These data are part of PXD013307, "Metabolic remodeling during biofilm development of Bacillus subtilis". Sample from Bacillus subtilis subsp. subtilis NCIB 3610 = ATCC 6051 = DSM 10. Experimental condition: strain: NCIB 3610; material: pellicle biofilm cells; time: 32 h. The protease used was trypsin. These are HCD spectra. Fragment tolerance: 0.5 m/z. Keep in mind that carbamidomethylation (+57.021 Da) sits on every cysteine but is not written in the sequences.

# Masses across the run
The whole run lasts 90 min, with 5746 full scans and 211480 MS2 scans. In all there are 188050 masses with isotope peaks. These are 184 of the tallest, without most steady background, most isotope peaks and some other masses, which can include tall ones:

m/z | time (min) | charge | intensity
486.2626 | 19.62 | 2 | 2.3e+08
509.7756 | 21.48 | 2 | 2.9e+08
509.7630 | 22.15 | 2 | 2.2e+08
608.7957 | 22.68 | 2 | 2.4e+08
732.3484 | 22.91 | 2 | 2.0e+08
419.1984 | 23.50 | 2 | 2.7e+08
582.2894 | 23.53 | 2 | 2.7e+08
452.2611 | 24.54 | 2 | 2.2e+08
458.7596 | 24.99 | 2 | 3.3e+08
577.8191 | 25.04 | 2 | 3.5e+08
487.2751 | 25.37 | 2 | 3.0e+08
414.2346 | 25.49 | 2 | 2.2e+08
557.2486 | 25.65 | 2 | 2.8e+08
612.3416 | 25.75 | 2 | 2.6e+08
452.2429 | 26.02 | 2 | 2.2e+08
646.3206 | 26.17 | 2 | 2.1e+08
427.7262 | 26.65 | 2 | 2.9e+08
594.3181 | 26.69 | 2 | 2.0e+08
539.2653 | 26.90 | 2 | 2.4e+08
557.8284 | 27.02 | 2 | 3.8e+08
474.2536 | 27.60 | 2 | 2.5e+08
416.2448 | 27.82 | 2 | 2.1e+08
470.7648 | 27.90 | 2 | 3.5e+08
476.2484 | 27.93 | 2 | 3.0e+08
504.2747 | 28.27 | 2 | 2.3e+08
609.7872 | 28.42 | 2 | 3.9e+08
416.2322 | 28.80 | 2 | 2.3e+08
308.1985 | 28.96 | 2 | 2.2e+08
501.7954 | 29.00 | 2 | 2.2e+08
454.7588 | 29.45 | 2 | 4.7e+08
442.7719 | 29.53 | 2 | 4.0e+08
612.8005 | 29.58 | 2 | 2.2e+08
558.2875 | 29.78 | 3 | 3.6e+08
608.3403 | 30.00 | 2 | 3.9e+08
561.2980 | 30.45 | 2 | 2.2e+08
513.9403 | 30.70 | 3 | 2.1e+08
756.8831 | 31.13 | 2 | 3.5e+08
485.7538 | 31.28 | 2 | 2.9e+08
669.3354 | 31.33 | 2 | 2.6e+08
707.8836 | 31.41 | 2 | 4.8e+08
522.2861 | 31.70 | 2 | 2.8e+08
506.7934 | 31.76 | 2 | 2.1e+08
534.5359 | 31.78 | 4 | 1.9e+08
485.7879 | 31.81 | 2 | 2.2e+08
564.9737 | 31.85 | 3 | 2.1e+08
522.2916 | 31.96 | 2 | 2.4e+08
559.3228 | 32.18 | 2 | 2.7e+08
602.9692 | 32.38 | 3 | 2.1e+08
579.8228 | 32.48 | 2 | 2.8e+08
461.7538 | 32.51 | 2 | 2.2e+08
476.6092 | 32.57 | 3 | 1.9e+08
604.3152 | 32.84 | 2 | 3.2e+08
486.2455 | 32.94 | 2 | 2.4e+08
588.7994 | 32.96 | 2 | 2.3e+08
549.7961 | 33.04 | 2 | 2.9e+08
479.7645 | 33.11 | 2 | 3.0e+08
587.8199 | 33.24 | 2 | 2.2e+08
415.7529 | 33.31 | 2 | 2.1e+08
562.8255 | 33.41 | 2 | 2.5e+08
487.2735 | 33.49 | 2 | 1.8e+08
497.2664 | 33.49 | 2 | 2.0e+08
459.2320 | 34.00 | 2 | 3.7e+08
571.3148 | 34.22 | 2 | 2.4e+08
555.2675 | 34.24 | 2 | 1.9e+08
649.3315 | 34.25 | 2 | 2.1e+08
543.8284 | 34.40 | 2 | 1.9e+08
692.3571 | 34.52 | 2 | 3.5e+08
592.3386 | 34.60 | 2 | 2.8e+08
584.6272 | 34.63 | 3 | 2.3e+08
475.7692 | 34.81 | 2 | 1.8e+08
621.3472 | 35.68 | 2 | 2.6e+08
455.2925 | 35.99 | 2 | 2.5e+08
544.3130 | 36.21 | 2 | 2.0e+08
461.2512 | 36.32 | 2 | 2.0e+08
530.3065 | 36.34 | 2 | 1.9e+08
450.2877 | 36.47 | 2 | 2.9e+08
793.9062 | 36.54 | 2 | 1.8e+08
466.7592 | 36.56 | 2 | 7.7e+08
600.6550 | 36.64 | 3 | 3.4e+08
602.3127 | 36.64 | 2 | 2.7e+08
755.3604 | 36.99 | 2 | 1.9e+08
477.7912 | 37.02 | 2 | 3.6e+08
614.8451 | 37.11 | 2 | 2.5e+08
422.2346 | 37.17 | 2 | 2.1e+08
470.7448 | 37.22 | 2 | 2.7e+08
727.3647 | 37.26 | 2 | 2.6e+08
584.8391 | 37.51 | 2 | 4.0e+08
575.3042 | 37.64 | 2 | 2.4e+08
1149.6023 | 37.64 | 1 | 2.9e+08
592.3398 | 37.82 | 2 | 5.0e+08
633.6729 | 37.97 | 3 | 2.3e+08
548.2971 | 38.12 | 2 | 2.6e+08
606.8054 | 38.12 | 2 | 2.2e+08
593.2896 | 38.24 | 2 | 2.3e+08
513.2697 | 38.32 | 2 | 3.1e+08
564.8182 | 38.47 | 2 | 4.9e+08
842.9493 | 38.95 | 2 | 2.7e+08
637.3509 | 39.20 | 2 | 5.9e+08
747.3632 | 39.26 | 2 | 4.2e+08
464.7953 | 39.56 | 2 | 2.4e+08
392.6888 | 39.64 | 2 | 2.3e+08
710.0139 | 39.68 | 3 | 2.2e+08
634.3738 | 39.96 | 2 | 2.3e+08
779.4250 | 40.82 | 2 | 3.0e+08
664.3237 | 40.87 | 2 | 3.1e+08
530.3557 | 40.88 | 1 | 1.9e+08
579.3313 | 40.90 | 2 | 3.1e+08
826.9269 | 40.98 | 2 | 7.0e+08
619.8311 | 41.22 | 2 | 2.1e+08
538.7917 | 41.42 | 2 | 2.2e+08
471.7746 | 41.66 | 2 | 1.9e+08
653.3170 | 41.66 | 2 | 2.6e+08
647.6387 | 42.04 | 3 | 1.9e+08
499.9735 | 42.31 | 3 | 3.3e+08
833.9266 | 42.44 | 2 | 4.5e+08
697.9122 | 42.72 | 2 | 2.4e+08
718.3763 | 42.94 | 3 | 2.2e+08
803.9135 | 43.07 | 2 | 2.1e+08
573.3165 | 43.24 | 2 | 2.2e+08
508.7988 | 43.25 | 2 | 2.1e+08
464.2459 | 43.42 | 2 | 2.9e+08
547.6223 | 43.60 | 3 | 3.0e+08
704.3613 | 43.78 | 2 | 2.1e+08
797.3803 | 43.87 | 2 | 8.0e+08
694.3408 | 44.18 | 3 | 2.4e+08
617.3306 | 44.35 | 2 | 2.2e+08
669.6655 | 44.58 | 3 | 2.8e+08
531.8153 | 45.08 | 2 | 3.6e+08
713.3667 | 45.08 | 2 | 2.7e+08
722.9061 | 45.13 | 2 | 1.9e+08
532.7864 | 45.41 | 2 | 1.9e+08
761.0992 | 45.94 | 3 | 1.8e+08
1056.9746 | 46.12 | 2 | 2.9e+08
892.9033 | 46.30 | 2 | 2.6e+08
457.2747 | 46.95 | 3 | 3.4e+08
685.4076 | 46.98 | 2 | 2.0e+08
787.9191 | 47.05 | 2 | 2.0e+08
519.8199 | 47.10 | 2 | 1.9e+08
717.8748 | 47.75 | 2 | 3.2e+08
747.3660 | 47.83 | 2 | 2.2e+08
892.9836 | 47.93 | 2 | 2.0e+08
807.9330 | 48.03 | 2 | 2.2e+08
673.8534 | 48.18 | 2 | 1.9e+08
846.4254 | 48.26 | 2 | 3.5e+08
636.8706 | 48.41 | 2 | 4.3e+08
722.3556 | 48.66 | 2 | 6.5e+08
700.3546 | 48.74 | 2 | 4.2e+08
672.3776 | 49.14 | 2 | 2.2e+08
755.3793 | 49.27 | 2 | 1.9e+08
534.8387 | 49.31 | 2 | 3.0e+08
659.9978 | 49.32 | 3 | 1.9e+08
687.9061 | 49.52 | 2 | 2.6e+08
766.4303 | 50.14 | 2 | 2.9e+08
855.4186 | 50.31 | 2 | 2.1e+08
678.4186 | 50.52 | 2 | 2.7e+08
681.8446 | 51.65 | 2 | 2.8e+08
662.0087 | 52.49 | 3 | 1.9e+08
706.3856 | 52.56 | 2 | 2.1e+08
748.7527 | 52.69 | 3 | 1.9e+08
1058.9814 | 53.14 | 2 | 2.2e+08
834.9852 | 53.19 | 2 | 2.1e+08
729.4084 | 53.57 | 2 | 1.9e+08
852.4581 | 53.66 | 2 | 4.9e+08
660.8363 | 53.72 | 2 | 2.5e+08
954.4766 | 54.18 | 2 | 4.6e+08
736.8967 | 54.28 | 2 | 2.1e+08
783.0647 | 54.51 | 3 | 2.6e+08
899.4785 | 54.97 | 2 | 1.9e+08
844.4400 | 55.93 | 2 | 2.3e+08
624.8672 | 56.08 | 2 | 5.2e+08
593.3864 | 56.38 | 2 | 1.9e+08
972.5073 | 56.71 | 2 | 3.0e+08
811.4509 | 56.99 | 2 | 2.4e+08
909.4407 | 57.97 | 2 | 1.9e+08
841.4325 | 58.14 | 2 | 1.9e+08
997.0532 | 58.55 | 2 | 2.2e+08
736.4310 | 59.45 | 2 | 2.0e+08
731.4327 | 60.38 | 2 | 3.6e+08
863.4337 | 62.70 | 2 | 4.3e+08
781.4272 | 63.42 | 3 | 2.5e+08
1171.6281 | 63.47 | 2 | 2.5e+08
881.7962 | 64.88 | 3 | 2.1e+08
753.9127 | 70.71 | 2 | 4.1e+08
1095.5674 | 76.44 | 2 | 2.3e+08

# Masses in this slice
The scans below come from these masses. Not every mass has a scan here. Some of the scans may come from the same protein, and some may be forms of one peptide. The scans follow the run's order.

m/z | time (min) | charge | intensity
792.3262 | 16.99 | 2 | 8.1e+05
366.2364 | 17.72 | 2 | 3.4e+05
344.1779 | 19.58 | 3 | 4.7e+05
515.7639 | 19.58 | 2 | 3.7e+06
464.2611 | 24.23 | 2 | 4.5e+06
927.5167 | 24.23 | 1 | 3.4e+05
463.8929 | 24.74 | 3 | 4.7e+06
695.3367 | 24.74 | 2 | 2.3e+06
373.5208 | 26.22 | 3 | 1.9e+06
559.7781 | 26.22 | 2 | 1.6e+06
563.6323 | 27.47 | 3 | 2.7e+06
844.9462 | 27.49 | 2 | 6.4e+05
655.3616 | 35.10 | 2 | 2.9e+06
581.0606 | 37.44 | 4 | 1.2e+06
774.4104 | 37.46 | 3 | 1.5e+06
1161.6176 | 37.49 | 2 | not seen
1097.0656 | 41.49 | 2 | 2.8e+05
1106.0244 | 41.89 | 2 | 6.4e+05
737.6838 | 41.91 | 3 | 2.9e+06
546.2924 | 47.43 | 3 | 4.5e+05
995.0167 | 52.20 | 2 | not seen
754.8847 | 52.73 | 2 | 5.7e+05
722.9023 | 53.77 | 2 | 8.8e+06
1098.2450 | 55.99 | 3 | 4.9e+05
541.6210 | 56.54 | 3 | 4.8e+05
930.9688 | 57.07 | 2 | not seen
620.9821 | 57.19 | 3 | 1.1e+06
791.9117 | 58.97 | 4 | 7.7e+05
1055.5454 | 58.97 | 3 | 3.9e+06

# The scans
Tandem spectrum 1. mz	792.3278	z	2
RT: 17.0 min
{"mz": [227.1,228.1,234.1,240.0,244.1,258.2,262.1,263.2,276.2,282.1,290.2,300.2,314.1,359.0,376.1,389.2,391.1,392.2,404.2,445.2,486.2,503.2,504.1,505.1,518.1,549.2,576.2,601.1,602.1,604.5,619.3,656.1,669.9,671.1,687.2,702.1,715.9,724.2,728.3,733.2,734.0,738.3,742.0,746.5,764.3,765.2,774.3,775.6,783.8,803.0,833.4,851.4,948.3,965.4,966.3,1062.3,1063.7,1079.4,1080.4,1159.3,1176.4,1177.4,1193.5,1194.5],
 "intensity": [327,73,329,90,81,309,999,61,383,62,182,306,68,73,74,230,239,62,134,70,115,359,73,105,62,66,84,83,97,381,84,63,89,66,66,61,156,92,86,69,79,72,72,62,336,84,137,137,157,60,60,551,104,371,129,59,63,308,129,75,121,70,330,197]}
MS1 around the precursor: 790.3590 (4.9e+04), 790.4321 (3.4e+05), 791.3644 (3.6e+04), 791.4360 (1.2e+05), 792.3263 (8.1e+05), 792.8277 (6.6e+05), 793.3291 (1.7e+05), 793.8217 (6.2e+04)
Fragment assignments: 234.1 (a(2)), 244.1 (b(2)-H2O), 258.2 (y(2)-H2O), 262.1 (b(2)), 276.2 (y(2)), 389.2 (y(3)), 391.1 (b(3)), 392.2 (b(3) 13C), 486.2 (y(4)-NH3), 503.2 (y(4)), 504.1 (y(4) 13C), 505.1 (b(4)), 601.1 (b(5)-H2O), 602.1 (b(5)-NH3), 604.5 (y(5)), 619.3 (b(5)), 733.2 (b(6)), 742.0 (y(12)++), 764.3 (y(6)), 765.2 (y(6) 13C), 833.4 (y(7)-H2O), 851.4 (y(7)), 948.3 (y(8)-NH3), 965.4 (y(8)), 966.3 (y(8) 13C), 1079.4 (y(9)), 1080.4 (y(9) 13C), 1176.4 (y(10)-NH3), 1193.5 (y(10)), 1194.5 (y(10) 13C)
Peptide call: TCENNNSCTNLEK (secure)

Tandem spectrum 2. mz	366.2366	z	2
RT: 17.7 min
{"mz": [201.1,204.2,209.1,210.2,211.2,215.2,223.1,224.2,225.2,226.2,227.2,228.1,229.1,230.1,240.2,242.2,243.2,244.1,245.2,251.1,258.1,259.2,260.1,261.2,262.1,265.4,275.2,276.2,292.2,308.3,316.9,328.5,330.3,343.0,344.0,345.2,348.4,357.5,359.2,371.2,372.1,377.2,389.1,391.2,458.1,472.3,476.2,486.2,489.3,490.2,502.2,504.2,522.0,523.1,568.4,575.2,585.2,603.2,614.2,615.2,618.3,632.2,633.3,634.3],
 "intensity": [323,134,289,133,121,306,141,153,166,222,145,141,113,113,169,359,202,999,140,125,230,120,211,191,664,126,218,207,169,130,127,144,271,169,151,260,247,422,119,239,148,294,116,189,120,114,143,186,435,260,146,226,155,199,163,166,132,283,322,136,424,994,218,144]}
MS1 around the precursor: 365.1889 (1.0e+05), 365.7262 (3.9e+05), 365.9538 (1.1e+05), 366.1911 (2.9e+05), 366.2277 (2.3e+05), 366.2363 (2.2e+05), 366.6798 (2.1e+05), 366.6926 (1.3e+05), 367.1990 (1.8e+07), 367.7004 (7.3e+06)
Fragment assignments: no ion series assigned
Peptide call: unknown

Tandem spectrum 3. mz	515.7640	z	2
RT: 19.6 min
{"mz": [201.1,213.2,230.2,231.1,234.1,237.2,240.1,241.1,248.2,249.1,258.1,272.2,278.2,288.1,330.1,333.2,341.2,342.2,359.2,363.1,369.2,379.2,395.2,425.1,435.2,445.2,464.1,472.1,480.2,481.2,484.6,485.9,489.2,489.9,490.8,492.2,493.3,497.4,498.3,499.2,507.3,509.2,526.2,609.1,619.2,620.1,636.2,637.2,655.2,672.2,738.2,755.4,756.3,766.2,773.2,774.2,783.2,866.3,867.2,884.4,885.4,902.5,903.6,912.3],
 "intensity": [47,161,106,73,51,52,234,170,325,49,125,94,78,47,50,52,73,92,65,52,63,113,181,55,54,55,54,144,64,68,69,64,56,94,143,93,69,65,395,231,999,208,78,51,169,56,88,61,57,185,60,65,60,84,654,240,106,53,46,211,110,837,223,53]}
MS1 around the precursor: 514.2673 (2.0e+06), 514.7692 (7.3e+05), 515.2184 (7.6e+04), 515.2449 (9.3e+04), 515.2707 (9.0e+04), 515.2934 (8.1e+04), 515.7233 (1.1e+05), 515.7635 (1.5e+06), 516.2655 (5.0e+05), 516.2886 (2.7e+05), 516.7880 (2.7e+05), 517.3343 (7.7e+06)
Fragment assignments: 230.2 (a(2) or y(2)-H2O), 240.1 (b(2)-H2O), 248.2 (y(2)), 258.1 (b(2)), 341.2 (b(3)-H2O), 342.2 (b(3)-NH3), 359.2 (b(3)), 395.2 (y(3)), 492.2 (y(4)-NH3), 509.2 (y(4)), 619.2 (b(5)-NH3), 620.1 (b(5)-NH3 13C), 636.2 (b(5)), 655.2 (y(5)-NH3), 672.2 (y(5)), 766.2 (b(6)-NH3), 773.2 (y(6)), 774.2 (y(6) 13C), 783.2 (b(6)), 866.3 (b(7)-H2O), 884.4 (b(7)), 885.4 (b(7) 13C), 902.5 (y(7)), 903.6 (y(7) 13C)
Peptide call: KETYNFTK (secure)

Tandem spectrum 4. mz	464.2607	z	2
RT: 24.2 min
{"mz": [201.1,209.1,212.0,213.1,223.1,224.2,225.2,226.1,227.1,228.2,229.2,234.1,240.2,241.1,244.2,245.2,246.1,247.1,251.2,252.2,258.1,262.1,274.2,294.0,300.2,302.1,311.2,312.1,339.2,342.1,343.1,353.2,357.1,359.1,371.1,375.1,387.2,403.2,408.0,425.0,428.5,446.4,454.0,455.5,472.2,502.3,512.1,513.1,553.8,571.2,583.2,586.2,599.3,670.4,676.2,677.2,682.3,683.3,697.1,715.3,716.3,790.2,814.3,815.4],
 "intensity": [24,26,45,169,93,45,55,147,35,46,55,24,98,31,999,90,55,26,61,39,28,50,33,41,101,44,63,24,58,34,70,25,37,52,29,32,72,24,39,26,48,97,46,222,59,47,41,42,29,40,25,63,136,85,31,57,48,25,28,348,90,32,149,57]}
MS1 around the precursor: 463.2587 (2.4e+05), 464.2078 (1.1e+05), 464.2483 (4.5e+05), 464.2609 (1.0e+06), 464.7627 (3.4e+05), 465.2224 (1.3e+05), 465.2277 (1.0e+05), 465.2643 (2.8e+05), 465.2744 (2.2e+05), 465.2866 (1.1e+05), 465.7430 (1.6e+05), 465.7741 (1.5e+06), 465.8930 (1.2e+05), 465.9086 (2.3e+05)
Fragment assignments: 213.1 (b(2)), 226.1 (y(2)-H2O), 244.2 (y(2)), 359.1 (y(3)), 455.5 (precursor-H2O++), 472.2 (y(4)), 586.2 (y(5)), 715.3 (y(6)), 716.3 (y(6) 13C), 814.3 (y(7)), 815.4 (y(7) 13C)
Peptide call: IVENIDPK (secure)

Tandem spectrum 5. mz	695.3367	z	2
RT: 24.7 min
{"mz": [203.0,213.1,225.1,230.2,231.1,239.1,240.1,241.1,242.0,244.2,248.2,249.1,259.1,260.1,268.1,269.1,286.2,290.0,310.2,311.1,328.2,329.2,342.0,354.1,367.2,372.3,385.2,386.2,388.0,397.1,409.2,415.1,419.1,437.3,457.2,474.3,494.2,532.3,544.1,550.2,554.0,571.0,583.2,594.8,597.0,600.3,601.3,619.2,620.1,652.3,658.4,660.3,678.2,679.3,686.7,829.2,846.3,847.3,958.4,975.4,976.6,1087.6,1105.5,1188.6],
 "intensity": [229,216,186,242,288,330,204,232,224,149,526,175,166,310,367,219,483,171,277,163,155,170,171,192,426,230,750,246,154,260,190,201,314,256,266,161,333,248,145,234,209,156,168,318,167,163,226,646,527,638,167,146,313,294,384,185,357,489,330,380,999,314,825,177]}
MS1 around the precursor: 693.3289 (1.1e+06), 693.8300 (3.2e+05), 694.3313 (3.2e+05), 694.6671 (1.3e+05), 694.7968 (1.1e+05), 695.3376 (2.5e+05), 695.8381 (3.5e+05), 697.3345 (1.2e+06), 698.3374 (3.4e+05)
Fragment assignments: 231.1 (y(2)-NH3), 248.2 (y(2)), 268.1 (b(3)-H2O), 286.2 (b(3)), 367.2 (y(6)++ or y(3)-H2O), 385.2 (y(3)), 386.2 (y(3) 13C), 397.1 (b(4)-H2O), 415.1 (b(4)), 532.3 (y(4)), 544.1 (b(5)), 601.3 (y(5)-H2O), 619.2 (y(5)), 652.3 (y(11)++), 658.4 (b(6)), 686.7 (precursor-H2O++), 846.3 (y(7)), 975.4 (y(8))
Peptide call: SPTEENISFHTK (secure)

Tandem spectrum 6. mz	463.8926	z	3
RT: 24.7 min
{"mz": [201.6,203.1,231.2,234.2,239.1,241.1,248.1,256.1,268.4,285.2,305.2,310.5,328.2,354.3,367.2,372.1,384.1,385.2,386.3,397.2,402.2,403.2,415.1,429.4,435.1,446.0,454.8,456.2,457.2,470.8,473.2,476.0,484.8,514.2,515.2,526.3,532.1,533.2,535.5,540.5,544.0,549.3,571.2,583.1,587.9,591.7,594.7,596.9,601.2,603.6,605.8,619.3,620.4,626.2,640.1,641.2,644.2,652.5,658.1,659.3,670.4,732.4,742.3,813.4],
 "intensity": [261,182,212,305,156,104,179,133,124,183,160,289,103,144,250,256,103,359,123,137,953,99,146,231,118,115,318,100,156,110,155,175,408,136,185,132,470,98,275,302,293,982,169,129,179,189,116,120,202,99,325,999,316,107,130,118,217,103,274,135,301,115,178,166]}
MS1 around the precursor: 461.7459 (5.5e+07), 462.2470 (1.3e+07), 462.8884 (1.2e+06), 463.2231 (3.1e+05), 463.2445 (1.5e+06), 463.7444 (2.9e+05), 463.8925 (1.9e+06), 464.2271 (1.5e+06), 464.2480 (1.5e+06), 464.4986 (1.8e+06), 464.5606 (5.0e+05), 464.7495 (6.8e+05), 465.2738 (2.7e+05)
The same neutral mass as scan 5, in a different charge state and at about the same time. The peaks in common include scan 5's b(4), b(6), y(2), y(3), y(4) and y(5).
Fragment assignments: 248.1 (y(2)), 385.2 (y(3)), 415.1 (b(4)), 514.2 (y(4)-H2O), 532.1 (y(4)), 533.2 (y(4) 13C), 619.3 (y(5)), 620.4 (y(5) 13C), 658.1 (b(6)), 659.3 (b(6) 13C), 732.4 (y(6))
Peptide call: SPTEENISFHTK (secure)

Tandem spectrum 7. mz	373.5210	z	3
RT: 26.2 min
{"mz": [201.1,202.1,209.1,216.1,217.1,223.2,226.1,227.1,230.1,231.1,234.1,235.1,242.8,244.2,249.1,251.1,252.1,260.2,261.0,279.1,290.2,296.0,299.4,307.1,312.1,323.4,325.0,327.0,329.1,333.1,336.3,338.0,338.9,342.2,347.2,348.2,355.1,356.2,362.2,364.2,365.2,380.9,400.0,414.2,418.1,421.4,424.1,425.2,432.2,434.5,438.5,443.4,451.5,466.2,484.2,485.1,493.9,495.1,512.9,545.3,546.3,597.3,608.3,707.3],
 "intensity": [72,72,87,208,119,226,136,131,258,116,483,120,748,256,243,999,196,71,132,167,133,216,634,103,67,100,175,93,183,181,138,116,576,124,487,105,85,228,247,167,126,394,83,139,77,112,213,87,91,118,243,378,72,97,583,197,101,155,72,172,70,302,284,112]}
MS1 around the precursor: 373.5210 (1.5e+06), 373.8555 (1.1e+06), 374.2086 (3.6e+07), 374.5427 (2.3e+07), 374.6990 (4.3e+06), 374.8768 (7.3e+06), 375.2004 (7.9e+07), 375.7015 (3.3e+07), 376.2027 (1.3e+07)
Fragment assignments: 216.1 (y(2)-H2O or a(2)), 234.1 (y(2)), 242.8 (y(4)++), 299.4 (y(5)++), 347.2 (y(3)), 380.9 (y(6)++), 438.5 (y(7)++), 443.4 (b(7)++), 484.2 (y(4)), 485.1 (y(4) 13C), 597.3 (y(5))
Peptide call: NEDYIHLSK (secure)

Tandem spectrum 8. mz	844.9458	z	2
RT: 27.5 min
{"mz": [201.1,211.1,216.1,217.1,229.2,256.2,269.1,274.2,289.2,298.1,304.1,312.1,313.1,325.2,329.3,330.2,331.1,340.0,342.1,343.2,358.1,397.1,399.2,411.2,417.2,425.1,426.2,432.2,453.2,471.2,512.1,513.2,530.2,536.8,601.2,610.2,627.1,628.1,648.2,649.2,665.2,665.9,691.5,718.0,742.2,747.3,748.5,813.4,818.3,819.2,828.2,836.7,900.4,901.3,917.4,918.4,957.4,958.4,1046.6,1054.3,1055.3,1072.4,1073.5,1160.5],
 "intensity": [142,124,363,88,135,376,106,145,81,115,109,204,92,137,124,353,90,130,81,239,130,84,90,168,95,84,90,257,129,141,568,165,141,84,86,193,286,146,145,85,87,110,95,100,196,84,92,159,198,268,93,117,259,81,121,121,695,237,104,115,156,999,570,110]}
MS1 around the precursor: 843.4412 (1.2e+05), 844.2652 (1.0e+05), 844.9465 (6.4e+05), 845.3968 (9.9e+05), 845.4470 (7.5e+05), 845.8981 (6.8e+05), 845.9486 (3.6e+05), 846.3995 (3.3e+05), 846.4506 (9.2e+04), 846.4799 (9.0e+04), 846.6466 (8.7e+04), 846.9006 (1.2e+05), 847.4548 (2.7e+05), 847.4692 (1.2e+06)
Fragment assignments: 201.1 (a(2)), 211.1 (b(2)-H2O), 229.2 (b(2)), 312.1 (b(3)-H2O), 330.2 (b(3)), 425.1 (b(4)-H2O), 432.2 (y(3)), 512.1 (b(5)-H2O), 513.2 (b(5)-H2O 13C), 530.2 (b(5)), 627.1 (b(6)-NH3), 628.1 (b(6)-NH3 13C), 648.2 (y(5)), 747.3 (y(6)), 818.3 (y(7)), 917.4 (y(8))
Peptide call: LDTISNQVAVTDERK (secure)

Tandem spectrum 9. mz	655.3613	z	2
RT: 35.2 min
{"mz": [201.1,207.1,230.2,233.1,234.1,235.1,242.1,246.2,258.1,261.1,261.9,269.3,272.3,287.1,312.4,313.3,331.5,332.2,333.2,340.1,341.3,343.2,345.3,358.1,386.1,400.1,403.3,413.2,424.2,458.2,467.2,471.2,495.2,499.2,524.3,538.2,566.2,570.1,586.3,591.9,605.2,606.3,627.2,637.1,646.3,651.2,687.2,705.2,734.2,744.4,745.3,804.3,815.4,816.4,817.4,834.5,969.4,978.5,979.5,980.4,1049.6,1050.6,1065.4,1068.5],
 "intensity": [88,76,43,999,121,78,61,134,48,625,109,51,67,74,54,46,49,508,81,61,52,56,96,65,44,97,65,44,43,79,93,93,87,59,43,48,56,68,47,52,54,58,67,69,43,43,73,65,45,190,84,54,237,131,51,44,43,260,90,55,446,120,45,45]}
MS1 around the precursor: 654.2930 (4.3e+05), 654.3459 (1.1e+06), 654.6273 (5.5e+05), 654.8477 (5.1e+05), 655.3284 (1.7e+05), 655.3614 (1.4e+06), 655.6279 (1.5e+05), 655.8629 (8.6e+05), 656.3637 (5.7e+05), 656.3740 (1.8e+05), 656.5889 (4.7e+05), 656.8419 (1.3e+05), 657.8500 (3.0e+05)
Fragment assignments: 233.1 (a(2)), 246.2 (y(2)), 261.1 (b(2)), 332.2 (b(3)), 345.3 (y(3)), 458.2 (y(4)), 467.2 (a(4)), 495.2 (b(4)), 538.2 (a(5)), 566.2 (b(5)), 586.3 (y(5)), 605.2 (b(6)-H2O), 744.4 (y(7)), 745.3 (y(7) 13C), 815.4 (y(8)), 816.4 (y(8) 13C), 978.5 (y(9)), 979.5 (y(9) 13C), 1049.6 (y(10)), 1050.6 (y(10) 13C)
Peptide call: PYAYAGTQIVVK (secure)

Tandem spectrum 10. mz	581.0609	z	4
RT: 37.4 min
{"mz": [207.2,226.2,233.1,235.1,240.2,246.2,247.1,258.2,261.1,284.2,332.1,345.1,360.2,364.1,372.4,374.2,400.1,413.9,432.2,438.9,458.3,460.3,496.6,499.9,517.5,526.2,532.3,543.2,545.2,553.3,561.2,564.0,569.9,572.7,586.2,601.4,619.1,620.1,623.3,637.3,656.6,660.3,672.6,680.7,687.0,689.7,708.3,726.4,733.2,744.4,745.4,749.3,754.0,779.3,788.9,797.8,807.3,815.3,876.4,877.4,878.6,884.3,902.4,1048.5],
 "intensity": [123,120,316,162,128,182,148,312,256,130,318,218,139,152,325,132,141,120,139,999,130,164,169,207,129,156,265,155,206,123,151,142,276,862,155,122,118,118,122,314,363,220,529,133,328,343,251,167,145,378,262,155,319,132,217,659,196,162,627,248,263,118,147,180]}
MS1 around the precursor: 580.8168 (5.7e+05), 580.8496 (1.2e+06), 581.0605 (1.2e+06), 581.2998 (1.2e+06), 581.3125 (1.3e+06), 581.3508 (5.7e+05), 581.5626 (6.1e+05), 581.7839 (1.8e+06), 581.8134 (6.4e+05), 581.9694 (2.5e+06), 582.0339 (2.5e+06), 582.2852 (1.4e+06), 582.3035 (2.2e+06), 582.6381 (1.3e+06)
Relative to scan 9, the neutral mass is about 1011.51 Da heavier. Shared peaks include scan 9's y(2), y(3), y(4), y(5), y(7) and y(8).
Fragment assignments: 246.2 (y(2)), 258.2 (b(2)), 345.1 (y(3)), 458.3 (y(4)), 586.2 (y(5)), 619.1 (b(5)-NH3), 672.6 (b(11)++), 744.4 (y(7)), 754.0 (b(12)++), 815.3 (y(8)), 884.3 (b(7))
Peptide call: KETYNFTKPYAYAGTQIVVK (secure)

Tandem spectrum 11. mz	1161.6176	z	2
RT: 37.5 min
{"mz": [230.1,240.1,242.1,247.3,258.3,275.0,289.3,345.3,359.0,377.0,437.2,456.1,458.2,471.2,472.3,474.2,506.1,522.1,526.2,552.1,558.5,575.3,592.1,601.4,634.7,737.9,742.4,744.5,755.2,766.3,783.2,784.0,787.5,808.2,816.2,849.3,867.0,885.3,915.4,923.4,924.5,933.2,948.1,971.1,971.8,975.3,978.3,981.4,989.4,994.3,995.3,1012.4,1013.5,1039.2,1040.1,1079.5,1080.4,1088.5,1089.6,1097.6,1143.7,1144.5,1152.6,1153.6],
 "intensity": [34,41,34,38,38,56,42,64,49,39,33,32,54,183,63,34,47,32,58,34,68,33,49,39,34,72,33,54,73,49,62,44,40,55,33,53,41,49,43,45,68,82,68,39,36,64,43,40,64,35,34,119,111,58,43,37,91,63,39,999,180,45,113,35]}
Fragment assignments: 230.1 (a(2)), 240.1 (b(2)-H2O), 345.3 (y(3)), 359.0 (b(3)), 458.2 (y(4)), 522.1 (b(4)), 744.5 (y(7)), 755.2 (a(6)), 766.3 (b(6)-NH3), 783.2 (b(6)), 994.3 (b(8)-H2O), 1012.4 (b(8))
Peptide call: KETYNFTKPYAYAGTQIVVK picked at isotope +1 (uncertain); alternatively KETYN[Deamidated]FTKPYAYAGTQIVVK (uncertain)
Deamidation and a 13C precursor both add about 1 Da.

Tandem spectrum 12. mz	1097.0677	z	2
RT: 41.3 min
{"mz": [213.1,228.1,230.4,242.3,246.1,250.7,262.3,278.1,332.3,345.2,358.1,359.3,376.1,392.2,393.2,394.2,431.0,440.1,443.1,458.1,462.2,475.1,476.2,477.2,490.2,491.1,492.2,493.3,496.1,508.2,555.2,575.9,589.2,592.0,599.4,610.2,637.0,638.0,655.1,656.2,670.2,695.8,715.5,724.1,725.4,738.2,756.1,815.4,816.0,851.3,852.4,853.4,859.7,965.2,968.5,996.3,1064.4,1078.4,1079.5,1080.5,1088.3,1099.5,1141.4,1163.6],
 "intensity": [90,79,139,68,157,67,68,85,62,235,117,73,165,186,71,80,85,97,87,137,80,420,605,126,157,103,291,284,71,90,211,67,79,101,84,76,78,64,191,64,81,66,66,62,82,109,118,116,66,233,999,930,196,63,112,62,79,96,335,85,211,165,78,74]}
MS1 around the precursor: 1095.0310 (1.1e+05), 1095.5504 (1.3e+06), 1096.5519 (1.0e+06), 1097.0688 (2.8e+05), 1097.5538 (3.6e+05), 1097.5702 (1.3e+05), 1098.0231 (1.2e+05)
Compared with scan 10, the neutral mass is about 128.09 Da lighter. Recurring here: that scan's y(2), y(3), y(4) and y(8). Shifted by that mass: scan 10's b(7) to 756.1 (b(6) here).
Fragment assignments: 213.1 (b(2)-H2O), 228.1 (y(2)-H2O), 246.1 (y(2)), 345.2 (y(3)), 376.1 (b(3)-H2O), 394.2 (b(3)), 440.1 (y(4)-H2O), 458.1 (y(4)), 490.2 (b(4)-H2O or y(9)++), 508.2 (b(4)), 637.0 (b(5)-H2O), 655.1 (b(5)), 656.2 (b(5) 13C), 670.2 (y(6)-NH3), 725.4 (b(12)++), 738.2 (b(6)-H2O), 756.1 (b(6)), 815.4 (y(8))
Peptide call: ETYNFTKPYAYAGTQIVVK (secure)

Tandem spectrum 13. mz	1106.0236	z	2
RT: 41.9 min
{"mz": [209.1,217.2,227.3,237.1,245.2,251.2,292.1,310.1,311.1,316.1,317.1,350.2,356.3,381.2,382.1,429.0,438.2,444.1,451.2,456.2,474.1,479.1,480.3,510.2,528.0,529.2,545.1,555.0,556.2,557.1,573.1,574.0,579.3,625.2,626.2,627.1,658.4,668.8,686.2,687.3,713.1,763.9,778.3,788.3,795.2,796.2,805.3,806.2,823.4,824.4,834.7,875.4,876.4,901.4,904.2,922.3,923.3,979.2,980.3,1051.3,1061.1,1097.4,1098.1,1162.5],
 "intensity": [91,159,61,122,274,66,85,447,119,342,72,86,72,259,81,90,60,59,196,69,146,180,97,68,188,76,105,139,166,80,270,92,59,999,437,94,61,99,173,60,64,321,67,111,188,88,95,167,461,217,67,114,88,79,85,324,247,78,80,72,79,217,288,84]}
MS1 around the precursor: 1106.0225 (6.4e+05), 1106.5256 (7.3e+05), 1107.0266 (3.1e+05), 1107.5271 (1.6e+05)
Fragment assignments: 292.1 (y(2)-H2O), 310.1 (y(2)), 381.2 (y(3)), 382.1 (y(3) 13C), 456.2 (b(4)-H2O), 474.1 (b(4)), 510.2 (y(4)-H2O), 545.1 (a(5)), 556.2 (b(5)-NH3), 557.1 (b(5)-NH3 13C), 573.1 (b(5)), 574.0 (b(5) 13C), 625.2 (y(5)), 626.2 (y(5) 13C), 658.4 (a(6)), 668.8 (b(13)++), 686.2 (b(6)), 687.3 (b(6) 13C), 763.9 (y(14)++), 788.3 (y(6)), 795.2 (a(7)), 805.3 (b(7)-H2O), 806.2 (b(7)-NH3), 823.4 (b(7)), 824.4 (b(7) 13C), 875.4 (y(7)), 922.3 (b(8)), 979.2 (b(9))
Peptide call: EDDNVLHVGATGQSYPFAYK (secure)

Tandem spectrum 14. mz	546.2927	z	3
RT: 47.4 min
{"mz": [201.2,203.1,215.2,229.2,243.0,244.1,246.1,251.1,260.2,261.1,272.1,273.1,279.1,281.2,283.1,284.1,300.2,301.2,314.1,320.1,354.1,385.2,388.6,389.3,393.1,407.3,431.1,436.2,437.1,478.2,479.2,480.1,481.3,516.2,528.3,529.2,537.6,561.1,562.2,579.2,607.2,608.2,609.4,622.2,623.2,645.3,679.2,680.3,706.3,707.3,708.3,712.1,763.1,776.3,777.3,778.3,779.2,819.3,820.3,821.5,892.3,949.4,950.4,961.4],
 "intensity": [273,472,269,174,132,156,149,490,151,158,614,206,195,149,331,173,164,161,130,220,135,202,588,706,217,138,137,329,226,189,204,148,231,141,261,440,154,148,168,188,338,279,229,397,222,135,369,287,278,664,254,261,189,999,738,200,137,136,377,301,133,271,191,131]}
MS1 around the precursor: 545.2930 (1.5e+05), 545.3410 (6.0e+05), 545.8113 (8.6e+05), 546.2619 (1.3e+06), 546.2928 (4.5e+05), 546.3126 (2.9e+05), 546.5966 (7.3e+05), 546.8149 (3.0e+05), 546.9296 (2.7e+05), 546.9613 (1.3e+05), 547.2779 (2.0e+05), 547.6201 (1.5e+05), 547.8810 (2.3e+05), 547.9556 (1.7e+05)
Fragment assignments: 215.2 (b(2)), 244.1 (a(3)), 272.1 (b(3)), 388.6 (y(7)++), 431.1 (b(8)++), 516.2 (y(5) or b(5)-H2O), 561.1 (b(10)++), 645.3 (y(6)), 712.1 (y(13)++), 776.3 (y(7))
Peptide call: LTGFDVEVMEAVAKK (probable)

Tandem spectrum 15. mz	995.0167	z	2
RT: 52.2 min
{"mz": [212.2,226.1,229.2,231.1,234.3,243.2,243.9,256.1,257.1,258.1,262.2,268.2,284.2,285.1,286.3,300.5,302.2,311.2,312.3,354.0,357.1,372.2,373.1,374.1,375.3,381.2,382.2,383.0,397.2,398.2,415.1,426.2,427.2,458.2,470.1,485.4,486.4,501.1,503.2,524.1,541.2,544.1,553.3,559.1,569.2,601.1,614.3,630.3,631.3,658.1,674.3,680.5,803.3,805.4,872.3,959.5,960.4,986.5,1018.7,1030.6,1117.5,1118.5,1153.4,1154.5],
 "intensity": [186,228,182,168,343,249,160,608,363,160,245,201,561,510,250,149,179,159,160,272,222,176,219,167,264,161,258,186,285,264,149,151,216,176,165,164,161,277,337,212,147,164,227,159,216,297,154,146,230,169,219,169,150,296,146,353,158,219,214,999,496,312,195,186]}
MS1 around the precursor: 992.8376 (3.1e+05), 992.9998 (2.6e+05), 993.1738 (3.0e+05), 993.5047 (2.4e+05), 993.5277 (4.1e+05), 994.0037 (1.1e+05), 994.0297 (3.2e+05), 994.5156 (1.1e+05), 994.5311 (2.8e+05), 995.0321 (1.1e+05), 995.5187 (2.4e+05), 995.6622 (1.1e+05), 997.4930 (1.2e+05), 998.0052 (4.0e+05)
Fragment assignments: 226.1 (b(2)-NH3), 234.3 (y(2)), 243.2 (b(2)), 372.2 (b(3)-H2O), 373.1 (b(3)-NH3), 397.2 (y(3)), 485.4 (b(4)-H2O), 503.2 (b(4)), 544.1 (y(4)), 601.1 (y(5)), 614.3 (b(5)-NH3), 631.3 (b(5)), 805.4 (y(7)), 959.5 (b(8)), 960.4 (b(8) 13C), 1030.6 (y(9)), 1117.5 (y(10)), 1118.5 (y(10) 13C)
Peptide call: KNFLQQLSPQGFGFYSK (secure)

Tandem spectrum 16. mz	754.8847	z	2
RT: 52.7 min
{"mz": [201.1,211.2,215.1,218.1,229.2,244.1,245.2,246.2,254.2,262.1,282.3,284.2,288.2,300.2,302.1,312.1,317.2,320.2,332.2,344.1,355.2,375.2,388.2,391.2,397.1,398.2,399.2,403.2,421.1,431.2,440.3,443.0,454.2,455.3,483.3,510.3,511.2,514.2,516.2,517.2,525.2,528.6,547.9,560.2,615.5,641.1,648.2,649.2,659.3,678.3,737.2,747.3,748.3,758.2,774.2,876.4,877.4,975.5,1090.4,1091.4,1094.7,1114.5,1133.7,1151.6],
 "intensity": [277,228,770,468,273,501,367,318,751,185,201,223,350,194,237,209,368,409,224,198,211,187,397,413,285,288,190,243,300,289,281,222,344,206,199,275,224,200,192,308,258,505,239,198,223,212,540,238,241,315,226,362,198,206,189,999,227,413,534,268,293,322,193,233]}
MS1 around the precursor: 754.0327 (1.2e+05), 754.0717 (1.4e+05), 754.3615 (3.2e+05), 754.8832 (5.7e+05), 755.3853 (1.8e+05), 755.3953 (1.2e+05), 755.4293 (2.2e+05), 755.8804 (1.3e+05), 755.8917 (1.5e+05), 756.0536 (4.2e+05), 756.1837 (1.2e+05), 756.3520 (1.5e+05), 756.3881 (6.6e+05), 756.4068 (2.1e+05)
Relative to scan 14, this peptide measures about 128.10 Da lighter. Shared peaks include scan 14's b(2). Moved by the same mass: that scan's y(6) to 517.2 (y(5) here), y(7) to 648.2 (y(6) here).
Fragment assignments: 215.1 (b(2)), 218.1 (y(2)), 244.1 (a(3)), 254.2 (b(3)-H2O), 317.2 (y(3)), 388.2 (y(4)), 391.2 (a(4)), 516.2 (b(5)-H2O), 517.2 (y(5)), 648.2 (y(6)), 649.2 (y(6) 13C), 747.3 (y(7)), 748.3 (y(7) 13C), 876.4 (y(8)), 877.4 (y(8) 13C), 975.5 (y(9)), 1090.4 (y(10)), 1091.4 (y(10) 13C)
Peptide call: LTGFDVEVMEAVAK (secure)

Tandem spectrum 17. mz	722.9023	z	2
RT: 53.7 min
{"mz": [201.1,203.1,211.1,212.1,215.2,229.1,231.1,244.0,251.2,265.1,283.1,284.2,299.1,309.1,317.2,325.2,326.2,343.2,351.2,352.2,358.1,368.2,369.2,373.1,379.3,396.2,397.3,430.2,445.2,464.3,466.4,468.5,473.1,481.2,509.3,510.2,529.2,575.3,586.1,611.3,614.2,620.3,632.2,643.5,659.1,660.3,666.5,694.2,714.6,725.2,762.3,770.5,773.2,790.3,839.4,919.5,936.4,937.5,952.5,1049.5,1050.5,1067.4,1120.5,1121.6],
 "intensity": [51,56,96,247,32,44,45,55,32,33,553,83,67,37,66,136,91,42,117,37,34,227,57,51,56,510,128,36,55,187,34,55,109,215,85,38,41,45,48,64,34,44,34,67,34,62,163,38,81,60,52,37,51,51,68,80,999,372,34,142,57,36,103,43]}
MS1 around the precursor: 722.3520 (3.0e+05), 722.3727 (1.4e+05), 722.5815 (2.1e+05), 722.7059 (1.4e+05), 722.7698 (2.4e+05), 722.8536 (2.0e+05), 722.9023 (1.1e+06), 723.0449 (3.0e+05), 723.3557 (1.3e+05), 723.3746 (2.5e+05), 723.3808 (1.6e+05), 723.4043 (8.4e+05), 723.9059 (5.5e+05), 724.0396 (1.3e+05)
Fragment assignments: 211.1 (b(2)), 299.1 (y(3)-H2O), 317.2 (y(3)), 325.2 (b(3)), 368.2 (a(4)), 396.2 (b(4)), 397.3 (b(4) 13C), 464.3 (y(4)), 481.2 (a(5)), 509.3 (b(5)), 510.2 (b(5) 13C), 611.3 (y(5)), 666.5 (y(12)++), 839.4 (y(7)), 919.5 (y(8)-NH3), 936.4 (y(8)), 937.5 (y(8) 13C), 1049.5 (y(9)), 1050.5 (y(9) 13C), 1120.5 (y(10)), 1121.6 (y(10) 13C)
Peptide call: LPNALPNNFFGIK (secure)

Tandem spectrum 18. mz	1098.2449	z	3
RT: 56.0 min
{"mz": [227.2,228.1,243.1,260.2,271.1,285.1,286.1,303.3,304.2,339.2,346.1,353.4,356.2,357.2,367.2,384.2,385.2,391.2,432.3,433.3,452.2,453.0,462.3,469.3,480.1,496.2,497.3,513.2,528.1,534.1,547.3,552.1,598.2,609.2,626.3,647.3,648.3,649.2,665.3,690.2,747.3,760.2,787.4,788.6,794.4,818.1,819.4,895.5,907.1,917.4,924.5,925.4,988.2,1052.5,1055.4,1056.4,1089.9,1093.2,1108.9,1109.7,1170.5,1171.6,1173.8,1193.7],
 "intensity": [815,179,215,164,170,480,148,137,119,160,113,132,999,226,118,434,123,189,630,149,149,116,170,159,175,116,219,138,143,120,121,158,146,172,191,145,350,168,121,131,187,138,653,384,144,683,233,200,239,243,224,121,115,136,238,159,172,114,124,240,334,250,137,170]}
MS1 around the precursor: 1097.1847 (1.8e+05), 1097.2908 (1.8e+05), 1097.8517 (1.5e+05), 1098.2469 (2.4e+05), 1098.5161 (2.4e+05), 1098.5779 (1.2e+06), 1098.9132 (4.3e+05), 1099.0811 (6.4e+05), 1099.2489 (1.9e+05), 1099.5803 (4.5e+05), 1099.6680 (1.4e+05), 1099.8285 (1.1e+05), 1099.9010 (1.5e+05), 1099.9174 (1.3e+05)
Relative to scan 8, the neutral mass is about 1603.84 Da heavier. Recurring here: scan 8's y(3), y(5), y(6) and y(8).
Fragment assignments: 227.2 (b(2)), 285.1 (y(2)-H2O), 303.3 (y(2)), 356.2 (b(3)), 357.2 (b(3) 13C), 432.3 (y(3)), 433.3 (y(3) 13C), 547.3 (y(4)), 647.3 (b(6)), 648.3 (y(5)), 649.2 (y(5) 13C), 747.3 (y(6)), 917.4 (y(8)), 988.2 (y(18)++), 1052.5 (y(19)++), 1108.9 (y(20)++)
Peptide call: LLEFSGLMGELQTGKLDTISNQVAVTDERK (secure)

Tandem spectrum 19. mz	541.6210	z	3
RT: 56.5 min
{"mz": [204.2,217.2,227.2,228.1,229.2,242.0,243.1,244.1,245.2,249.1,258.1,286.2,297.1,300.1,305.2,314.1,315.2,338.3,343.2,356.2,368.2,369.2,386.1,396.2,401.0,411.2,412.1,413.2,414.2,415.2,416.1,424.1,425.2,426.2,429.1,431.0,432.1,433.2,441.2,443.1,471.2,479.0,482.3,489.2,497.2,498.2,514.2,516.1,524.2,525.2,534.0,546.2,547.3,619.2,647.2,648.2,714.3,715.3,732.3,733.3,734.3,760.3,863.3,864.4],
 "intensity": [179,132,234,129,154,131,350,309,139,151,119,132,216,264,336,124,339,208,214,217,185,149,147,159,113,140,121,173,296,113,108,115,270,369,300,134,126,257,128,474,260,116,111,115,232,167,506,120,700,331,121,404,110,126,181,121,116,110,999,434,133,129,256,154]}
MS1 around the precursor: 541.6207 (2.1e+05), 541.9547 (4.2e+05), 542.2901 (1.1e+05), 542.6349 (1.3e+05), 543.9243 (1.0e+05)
Relative to scan 18, this peptide measures about 1669.87 Da lighter. The peaks in common include that scan's b(2), b(3) and b(6). Shifted by that mass, divided by the ion's charge: that scan's y(19)++ to 217.2 (y(4)++ here).
Fragment assignments: 204.2 (y(2)), 217.2 (y(4)++), 227.2 (b(2)), 305.2 (y(3)), 356.2 (b(3)), 433.2 (y(4)), 489.2 (y(9)++), 546.2 (y(5)), 547.3 (y(5) 13C), 647.2 (b(6)), 732.3 (y(7)), 733.3 (y(7) 13C), 760.3 (b(7)), 863.3 (y(8)), 864.4 (y(8) 13C)
Peptide call: LLEFSGLMGELQTGK (secure)

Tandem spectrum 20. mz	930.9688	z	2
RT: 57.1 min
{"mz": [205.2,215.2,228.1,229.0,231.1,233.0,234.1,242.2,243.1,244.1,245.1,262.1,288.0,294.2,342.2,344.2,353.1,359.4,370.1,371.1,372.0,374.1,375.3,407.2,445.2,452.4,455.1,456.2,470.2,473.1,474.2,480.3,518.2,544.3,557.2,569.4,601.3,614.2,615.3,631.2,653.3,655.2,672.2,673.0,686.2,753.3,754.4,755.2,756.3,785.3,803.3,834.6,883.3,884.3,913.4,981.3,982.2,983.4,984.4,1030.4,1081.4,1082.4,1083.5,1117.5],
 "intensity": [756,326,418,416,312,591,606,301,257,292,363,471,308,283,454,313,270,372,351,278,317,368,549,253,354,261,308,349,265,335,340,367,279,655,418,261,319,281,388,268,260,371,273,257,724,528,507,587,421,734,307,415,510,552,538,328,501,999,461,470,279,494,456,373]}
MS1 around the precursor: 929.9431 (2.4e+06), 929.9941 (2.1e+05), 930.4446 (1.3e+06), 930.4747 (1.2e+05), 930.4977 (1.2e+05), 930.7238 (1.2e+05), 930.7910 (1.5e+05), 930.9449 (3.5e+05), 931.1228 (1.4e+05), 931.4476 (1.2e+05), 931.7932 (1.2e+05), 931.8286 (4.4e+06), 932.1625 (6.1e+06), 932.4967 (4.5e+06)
Relative to scan 15, this peptide measures about 128.10 Da lighter. Shared peaks include that scan's y(4), y(5), y(9) and y(10). Moved by the same mass: scan 15's b(4) to 375.3 (b(3) here).
Fragment assignments: 234.1 (y(2) or a(2)), 244.1 (b(2)-H2O), 245.1 (b(2)-NH3), 262.1 (b(2)), 375.3 (b(3)), 544.3 (y(4)), 601.3 (y(5)), 614.2 (b(5)-NH3), 631.2 (b(5)), 1030.4 (y(9)), 1117.5 (y(10))
Peptide call: NFLQQLSPQGFGFYSK (probable)

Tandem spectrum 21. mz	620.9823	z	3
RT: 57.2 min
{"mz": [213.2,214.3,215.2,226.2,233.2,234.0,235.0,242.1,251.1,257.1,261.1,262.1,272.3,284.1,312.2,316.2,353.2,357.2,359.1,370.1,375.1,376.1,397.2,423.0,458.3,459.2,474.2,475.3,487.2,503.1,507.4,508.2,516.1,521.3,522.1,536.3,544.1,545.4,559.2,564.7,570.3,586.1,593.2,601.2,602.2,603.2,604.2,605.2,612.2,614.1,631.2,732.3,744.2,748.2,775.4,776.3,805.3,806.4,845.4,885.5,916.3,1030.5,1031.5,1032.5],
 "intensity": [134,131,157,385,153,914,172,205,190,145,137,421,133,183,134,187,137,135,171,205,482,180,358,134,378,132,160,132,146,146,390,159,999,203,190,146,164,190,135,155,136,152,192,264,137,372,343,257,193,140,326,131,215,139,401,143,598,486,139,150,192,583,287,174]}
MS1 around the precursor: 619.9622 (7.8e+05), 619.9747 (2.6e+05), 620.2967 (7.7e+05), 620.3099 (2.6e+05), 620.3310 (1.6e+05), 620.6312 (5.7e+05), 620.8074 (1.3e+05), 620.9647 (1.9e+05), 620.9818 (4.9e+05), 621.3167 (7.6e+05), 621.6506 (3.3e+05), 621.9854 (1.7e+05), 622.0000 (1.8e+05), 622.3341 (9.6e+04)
The same neutral mass as scan 20, at another charge and at about the same time. Recurring here: scan 20's b(2), b(3), b(5), y(4), y(5) and y(9).
Fragment assignments: 234.0 (y(2)), 262.1 (b(2)), 375.1 (b(3)), 397.2 (y(3)), 516.1 (y(9)++), 544.1 (y(4)), 559.2 (y(10)++), 601.2 (y(5)), 602.2 (y(5) 13C), 631.2 (b(5)), 744.2 (b(6) or y(13)++), 748.2 (y(6)), 805.3 (y(7)), 916.3 (y(8)-NH3), 1030.5 (y(9)), 1031.5 (y(9) 13C)
Peptide call: NFLQQLSPQGFGFYSK (secure)

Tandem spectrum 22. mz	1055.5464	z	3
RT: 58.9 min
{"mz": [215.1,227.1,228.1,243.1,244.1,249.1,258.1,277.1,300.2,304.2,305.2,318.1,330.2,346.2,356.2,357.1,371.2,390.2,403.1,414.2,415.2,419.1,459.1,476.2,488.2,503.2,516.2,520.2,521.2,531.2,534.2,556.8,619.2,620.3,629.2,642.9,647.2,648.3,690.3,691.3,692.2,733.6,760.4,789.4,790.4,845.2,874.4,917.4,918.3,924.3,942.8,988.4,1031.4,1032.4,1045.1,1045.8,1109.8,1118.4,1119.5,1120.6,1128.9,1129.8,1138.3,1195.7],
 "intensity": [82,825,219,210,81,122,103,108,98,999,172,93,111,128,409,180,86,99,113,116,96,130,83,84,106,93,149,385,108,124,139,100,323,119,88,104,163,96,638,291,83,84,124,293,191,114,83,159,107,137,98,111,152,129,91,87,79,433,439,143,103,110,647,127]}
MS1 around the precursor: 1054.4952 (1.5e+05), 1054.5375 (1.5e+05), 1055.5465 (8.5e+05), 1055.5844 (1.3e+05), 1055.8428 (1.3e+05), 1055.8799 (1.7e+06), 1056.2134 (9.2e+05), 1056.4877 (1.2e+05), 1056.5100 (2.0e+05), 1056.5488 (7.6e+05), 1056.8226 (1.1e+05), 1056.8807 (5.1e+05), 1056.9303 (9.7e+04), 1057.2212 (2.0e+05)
Compared with scan 18, this peptide measures about 128.10 Da lighter. Shared peaks include scan 18's b(2), b(3) and b(6). Moved by the same mass: that scan's y(3) to 304.2 (y(2) here), y(4) to 419.1 (y(3) here), y(5) to 520.2 (y(4) here), y(6) to 619.2 (y(5) here), y(8) to 789.4 (y(7) here).
Fragment assignments: 227.1 (b(2)), 304.2 (y(2)), 356.2 (b(3)), 419.1 (y(3)), 503.2 (b(4) or y(4)-NH3), 516.2 (y(9)++), 520.2 (y(4)), 521.2 (y(4) 13C), 619.2 (y(5)), 620.3 (y(5) 13C), 647.2 (b(6)), 690.3 (y(6)), 691.3 (y(6) 13C), 760.4 (b(7)), 789.4 (y(7)), 790.4 (y(7) 13C), 845.2 (y(15)++), 917.4 (y(8)), 918.3 (y(8) 13C), 988.4 (y(18)++), 1031.4 (y(9)), 1118.4 (y(10))
Peptide call: LLEFSGLMGELQTGKLDTISNQVAVTDER (secure)

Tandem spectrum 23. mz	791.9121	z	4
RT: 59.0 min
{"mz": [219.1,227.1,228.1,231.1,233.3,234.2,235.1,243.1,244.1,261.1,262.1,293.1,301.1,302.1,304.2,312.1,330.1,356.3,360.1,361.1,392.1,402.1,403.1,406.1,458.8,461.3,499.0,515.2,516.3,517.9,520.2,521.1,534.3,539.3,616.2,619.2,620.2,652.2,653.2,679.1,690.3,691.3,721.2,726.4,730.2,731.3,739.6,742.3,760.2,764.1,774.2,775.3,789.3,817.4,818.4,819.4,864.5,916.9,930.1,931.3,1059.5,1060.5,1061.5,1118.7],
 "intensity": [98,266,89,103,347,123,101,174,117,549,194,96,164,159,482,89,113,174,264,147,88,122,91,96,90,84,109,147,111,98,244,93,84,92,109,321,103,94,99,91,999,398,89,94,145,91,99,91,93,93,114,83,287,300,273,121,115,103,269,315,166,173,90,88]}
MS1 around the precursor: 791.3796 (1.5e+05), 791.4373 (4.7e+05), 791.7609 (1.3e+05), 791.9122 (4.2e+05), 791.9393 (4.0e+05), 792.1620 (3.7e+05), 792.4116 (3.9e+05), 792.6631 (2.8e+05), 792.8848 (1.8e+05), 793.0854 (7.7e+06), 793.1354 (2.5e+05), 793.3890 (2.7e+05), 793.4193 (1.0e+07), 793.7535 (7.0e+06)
Same neutral mass as scan 22, at another charge and at about the same time. The peaks in common include that scan's b(2), b(3), y(2), y(4), y(5), y(6), y(7) and y(10).
Fragment assignments: 227.1 (b(2)), 261.1 (y(4)++), 304.2 (y(2)), 356.3 (b(3)), 402.1 (y(3)-NH3), 520.2 (y(4)), 521.1 (y(4) 13C), 619.2 (y(5)), 620.2 (y(5) 13C), 690.3 (y(6)), 691.3 (y(6) 13C), 789.3 (y(7)), 916.9 (b(17)++), 1059.5 (b(10)-H2O), 1118.7 (y(10))
Peptide call: LLEFSGLMGELQTGKLDTISNQVAVTDER (secure)

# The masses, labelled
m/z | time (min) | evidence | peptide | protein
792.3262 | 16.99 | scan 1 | TCENNNSCTNLEK | sdpA
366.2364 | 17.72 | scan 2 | unlabelled | -
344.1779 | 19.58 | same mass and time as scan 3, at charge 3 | KETYNFTK | yxeM
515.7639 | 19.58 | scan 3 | KETYNFTK | yxeM
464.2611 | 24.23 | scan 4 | IVENIDPK | sdpA
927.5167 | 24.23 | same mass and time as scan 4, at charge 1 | IVENIDPK | sdpA
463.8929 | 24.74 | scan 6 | SPTEENISFHTK | sdpA
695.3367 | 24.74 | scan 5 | SPTEENISFHTK | sdpA
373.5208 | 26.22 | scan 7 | NEDYIHLSK | sdpA
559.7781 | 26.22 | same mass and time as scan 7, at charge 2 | NEDYIHLSK | sdpA
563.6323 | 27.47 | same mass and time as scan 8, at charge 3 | LDTISNQVAVTDERK | yxeM
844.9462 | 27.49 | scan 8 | LDTISNQVAVTDERK | yxeM
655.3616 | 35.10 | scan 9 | PYAYAGTQIVVK | yxeM
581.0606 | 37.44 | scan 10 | KETYNFTKPYAYAGTQIVVK | yxeM
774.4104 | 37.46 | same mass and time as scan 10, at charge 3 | KETYNFTKPYAYAGTQIVVK | yxeM
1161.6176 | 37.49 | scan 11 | KETYNFTKPYAYAGTQIVVK picked at isotope +1 (uncertain) | yxeM
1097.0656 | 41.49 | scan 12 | ETYNFTKPYAYAGTQIVVK | yxeM
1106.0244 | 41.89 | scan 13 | EDDNVLHVGATGQSYPFAYK | yxeM
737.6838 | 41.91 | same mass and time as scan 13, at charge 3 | EDDNVLHVGATGQSYPFAYK | yxeM
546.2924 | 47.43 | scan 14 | LTGFDVEVMEAVAKK | yxeM
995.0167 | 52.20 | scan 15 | KNFLQQLSPQGFGFYSK | sdpA
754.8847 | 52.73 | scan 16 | LTGFDVEVMEAVAK | yxeM
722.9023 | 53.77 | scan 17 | LPNALPNNFFGIK | sdpA
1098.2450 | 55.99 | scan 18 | LLEFSGLMGELQTGKLDTISNQVAVTDERK | yxeM
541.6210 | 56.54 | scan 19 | LLEFSGLMGELQTGK | yxeM
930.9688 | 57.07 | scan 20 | NFLQQLSPQGFGFYSK | sdpA
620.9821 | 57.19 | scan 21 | NFLQQLSPQGFGFYSK | sdpA
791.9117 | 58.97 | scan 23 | LLEFSGLMGELQTGKLDTISNQVAVTDER | yxeM
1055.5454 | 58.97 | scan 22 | LLEFSGLMGELQTGKLDTISNQVAVTDER | yxeM

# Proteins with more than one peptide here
- Scans 1, 4, 5, 6, 7, 15, 17, 20 and 21: 7 peptides of Sporulation-delaying protein SdpA (sdpA, O34889). These scans cover residues 25-53, 58-70, 83-90, 94-106 and 116-124 of its 158 residues.
- Scans 3, 8, 9, 10, 11, 12, 13, 14, 16, 18, 19, 22 and 23: 11 peptides of Probable amino-acid-binding protein YxeM (yxeM, P54952). These scans cover residues 30-49, 54-68 and 77-125 of its 264 residues.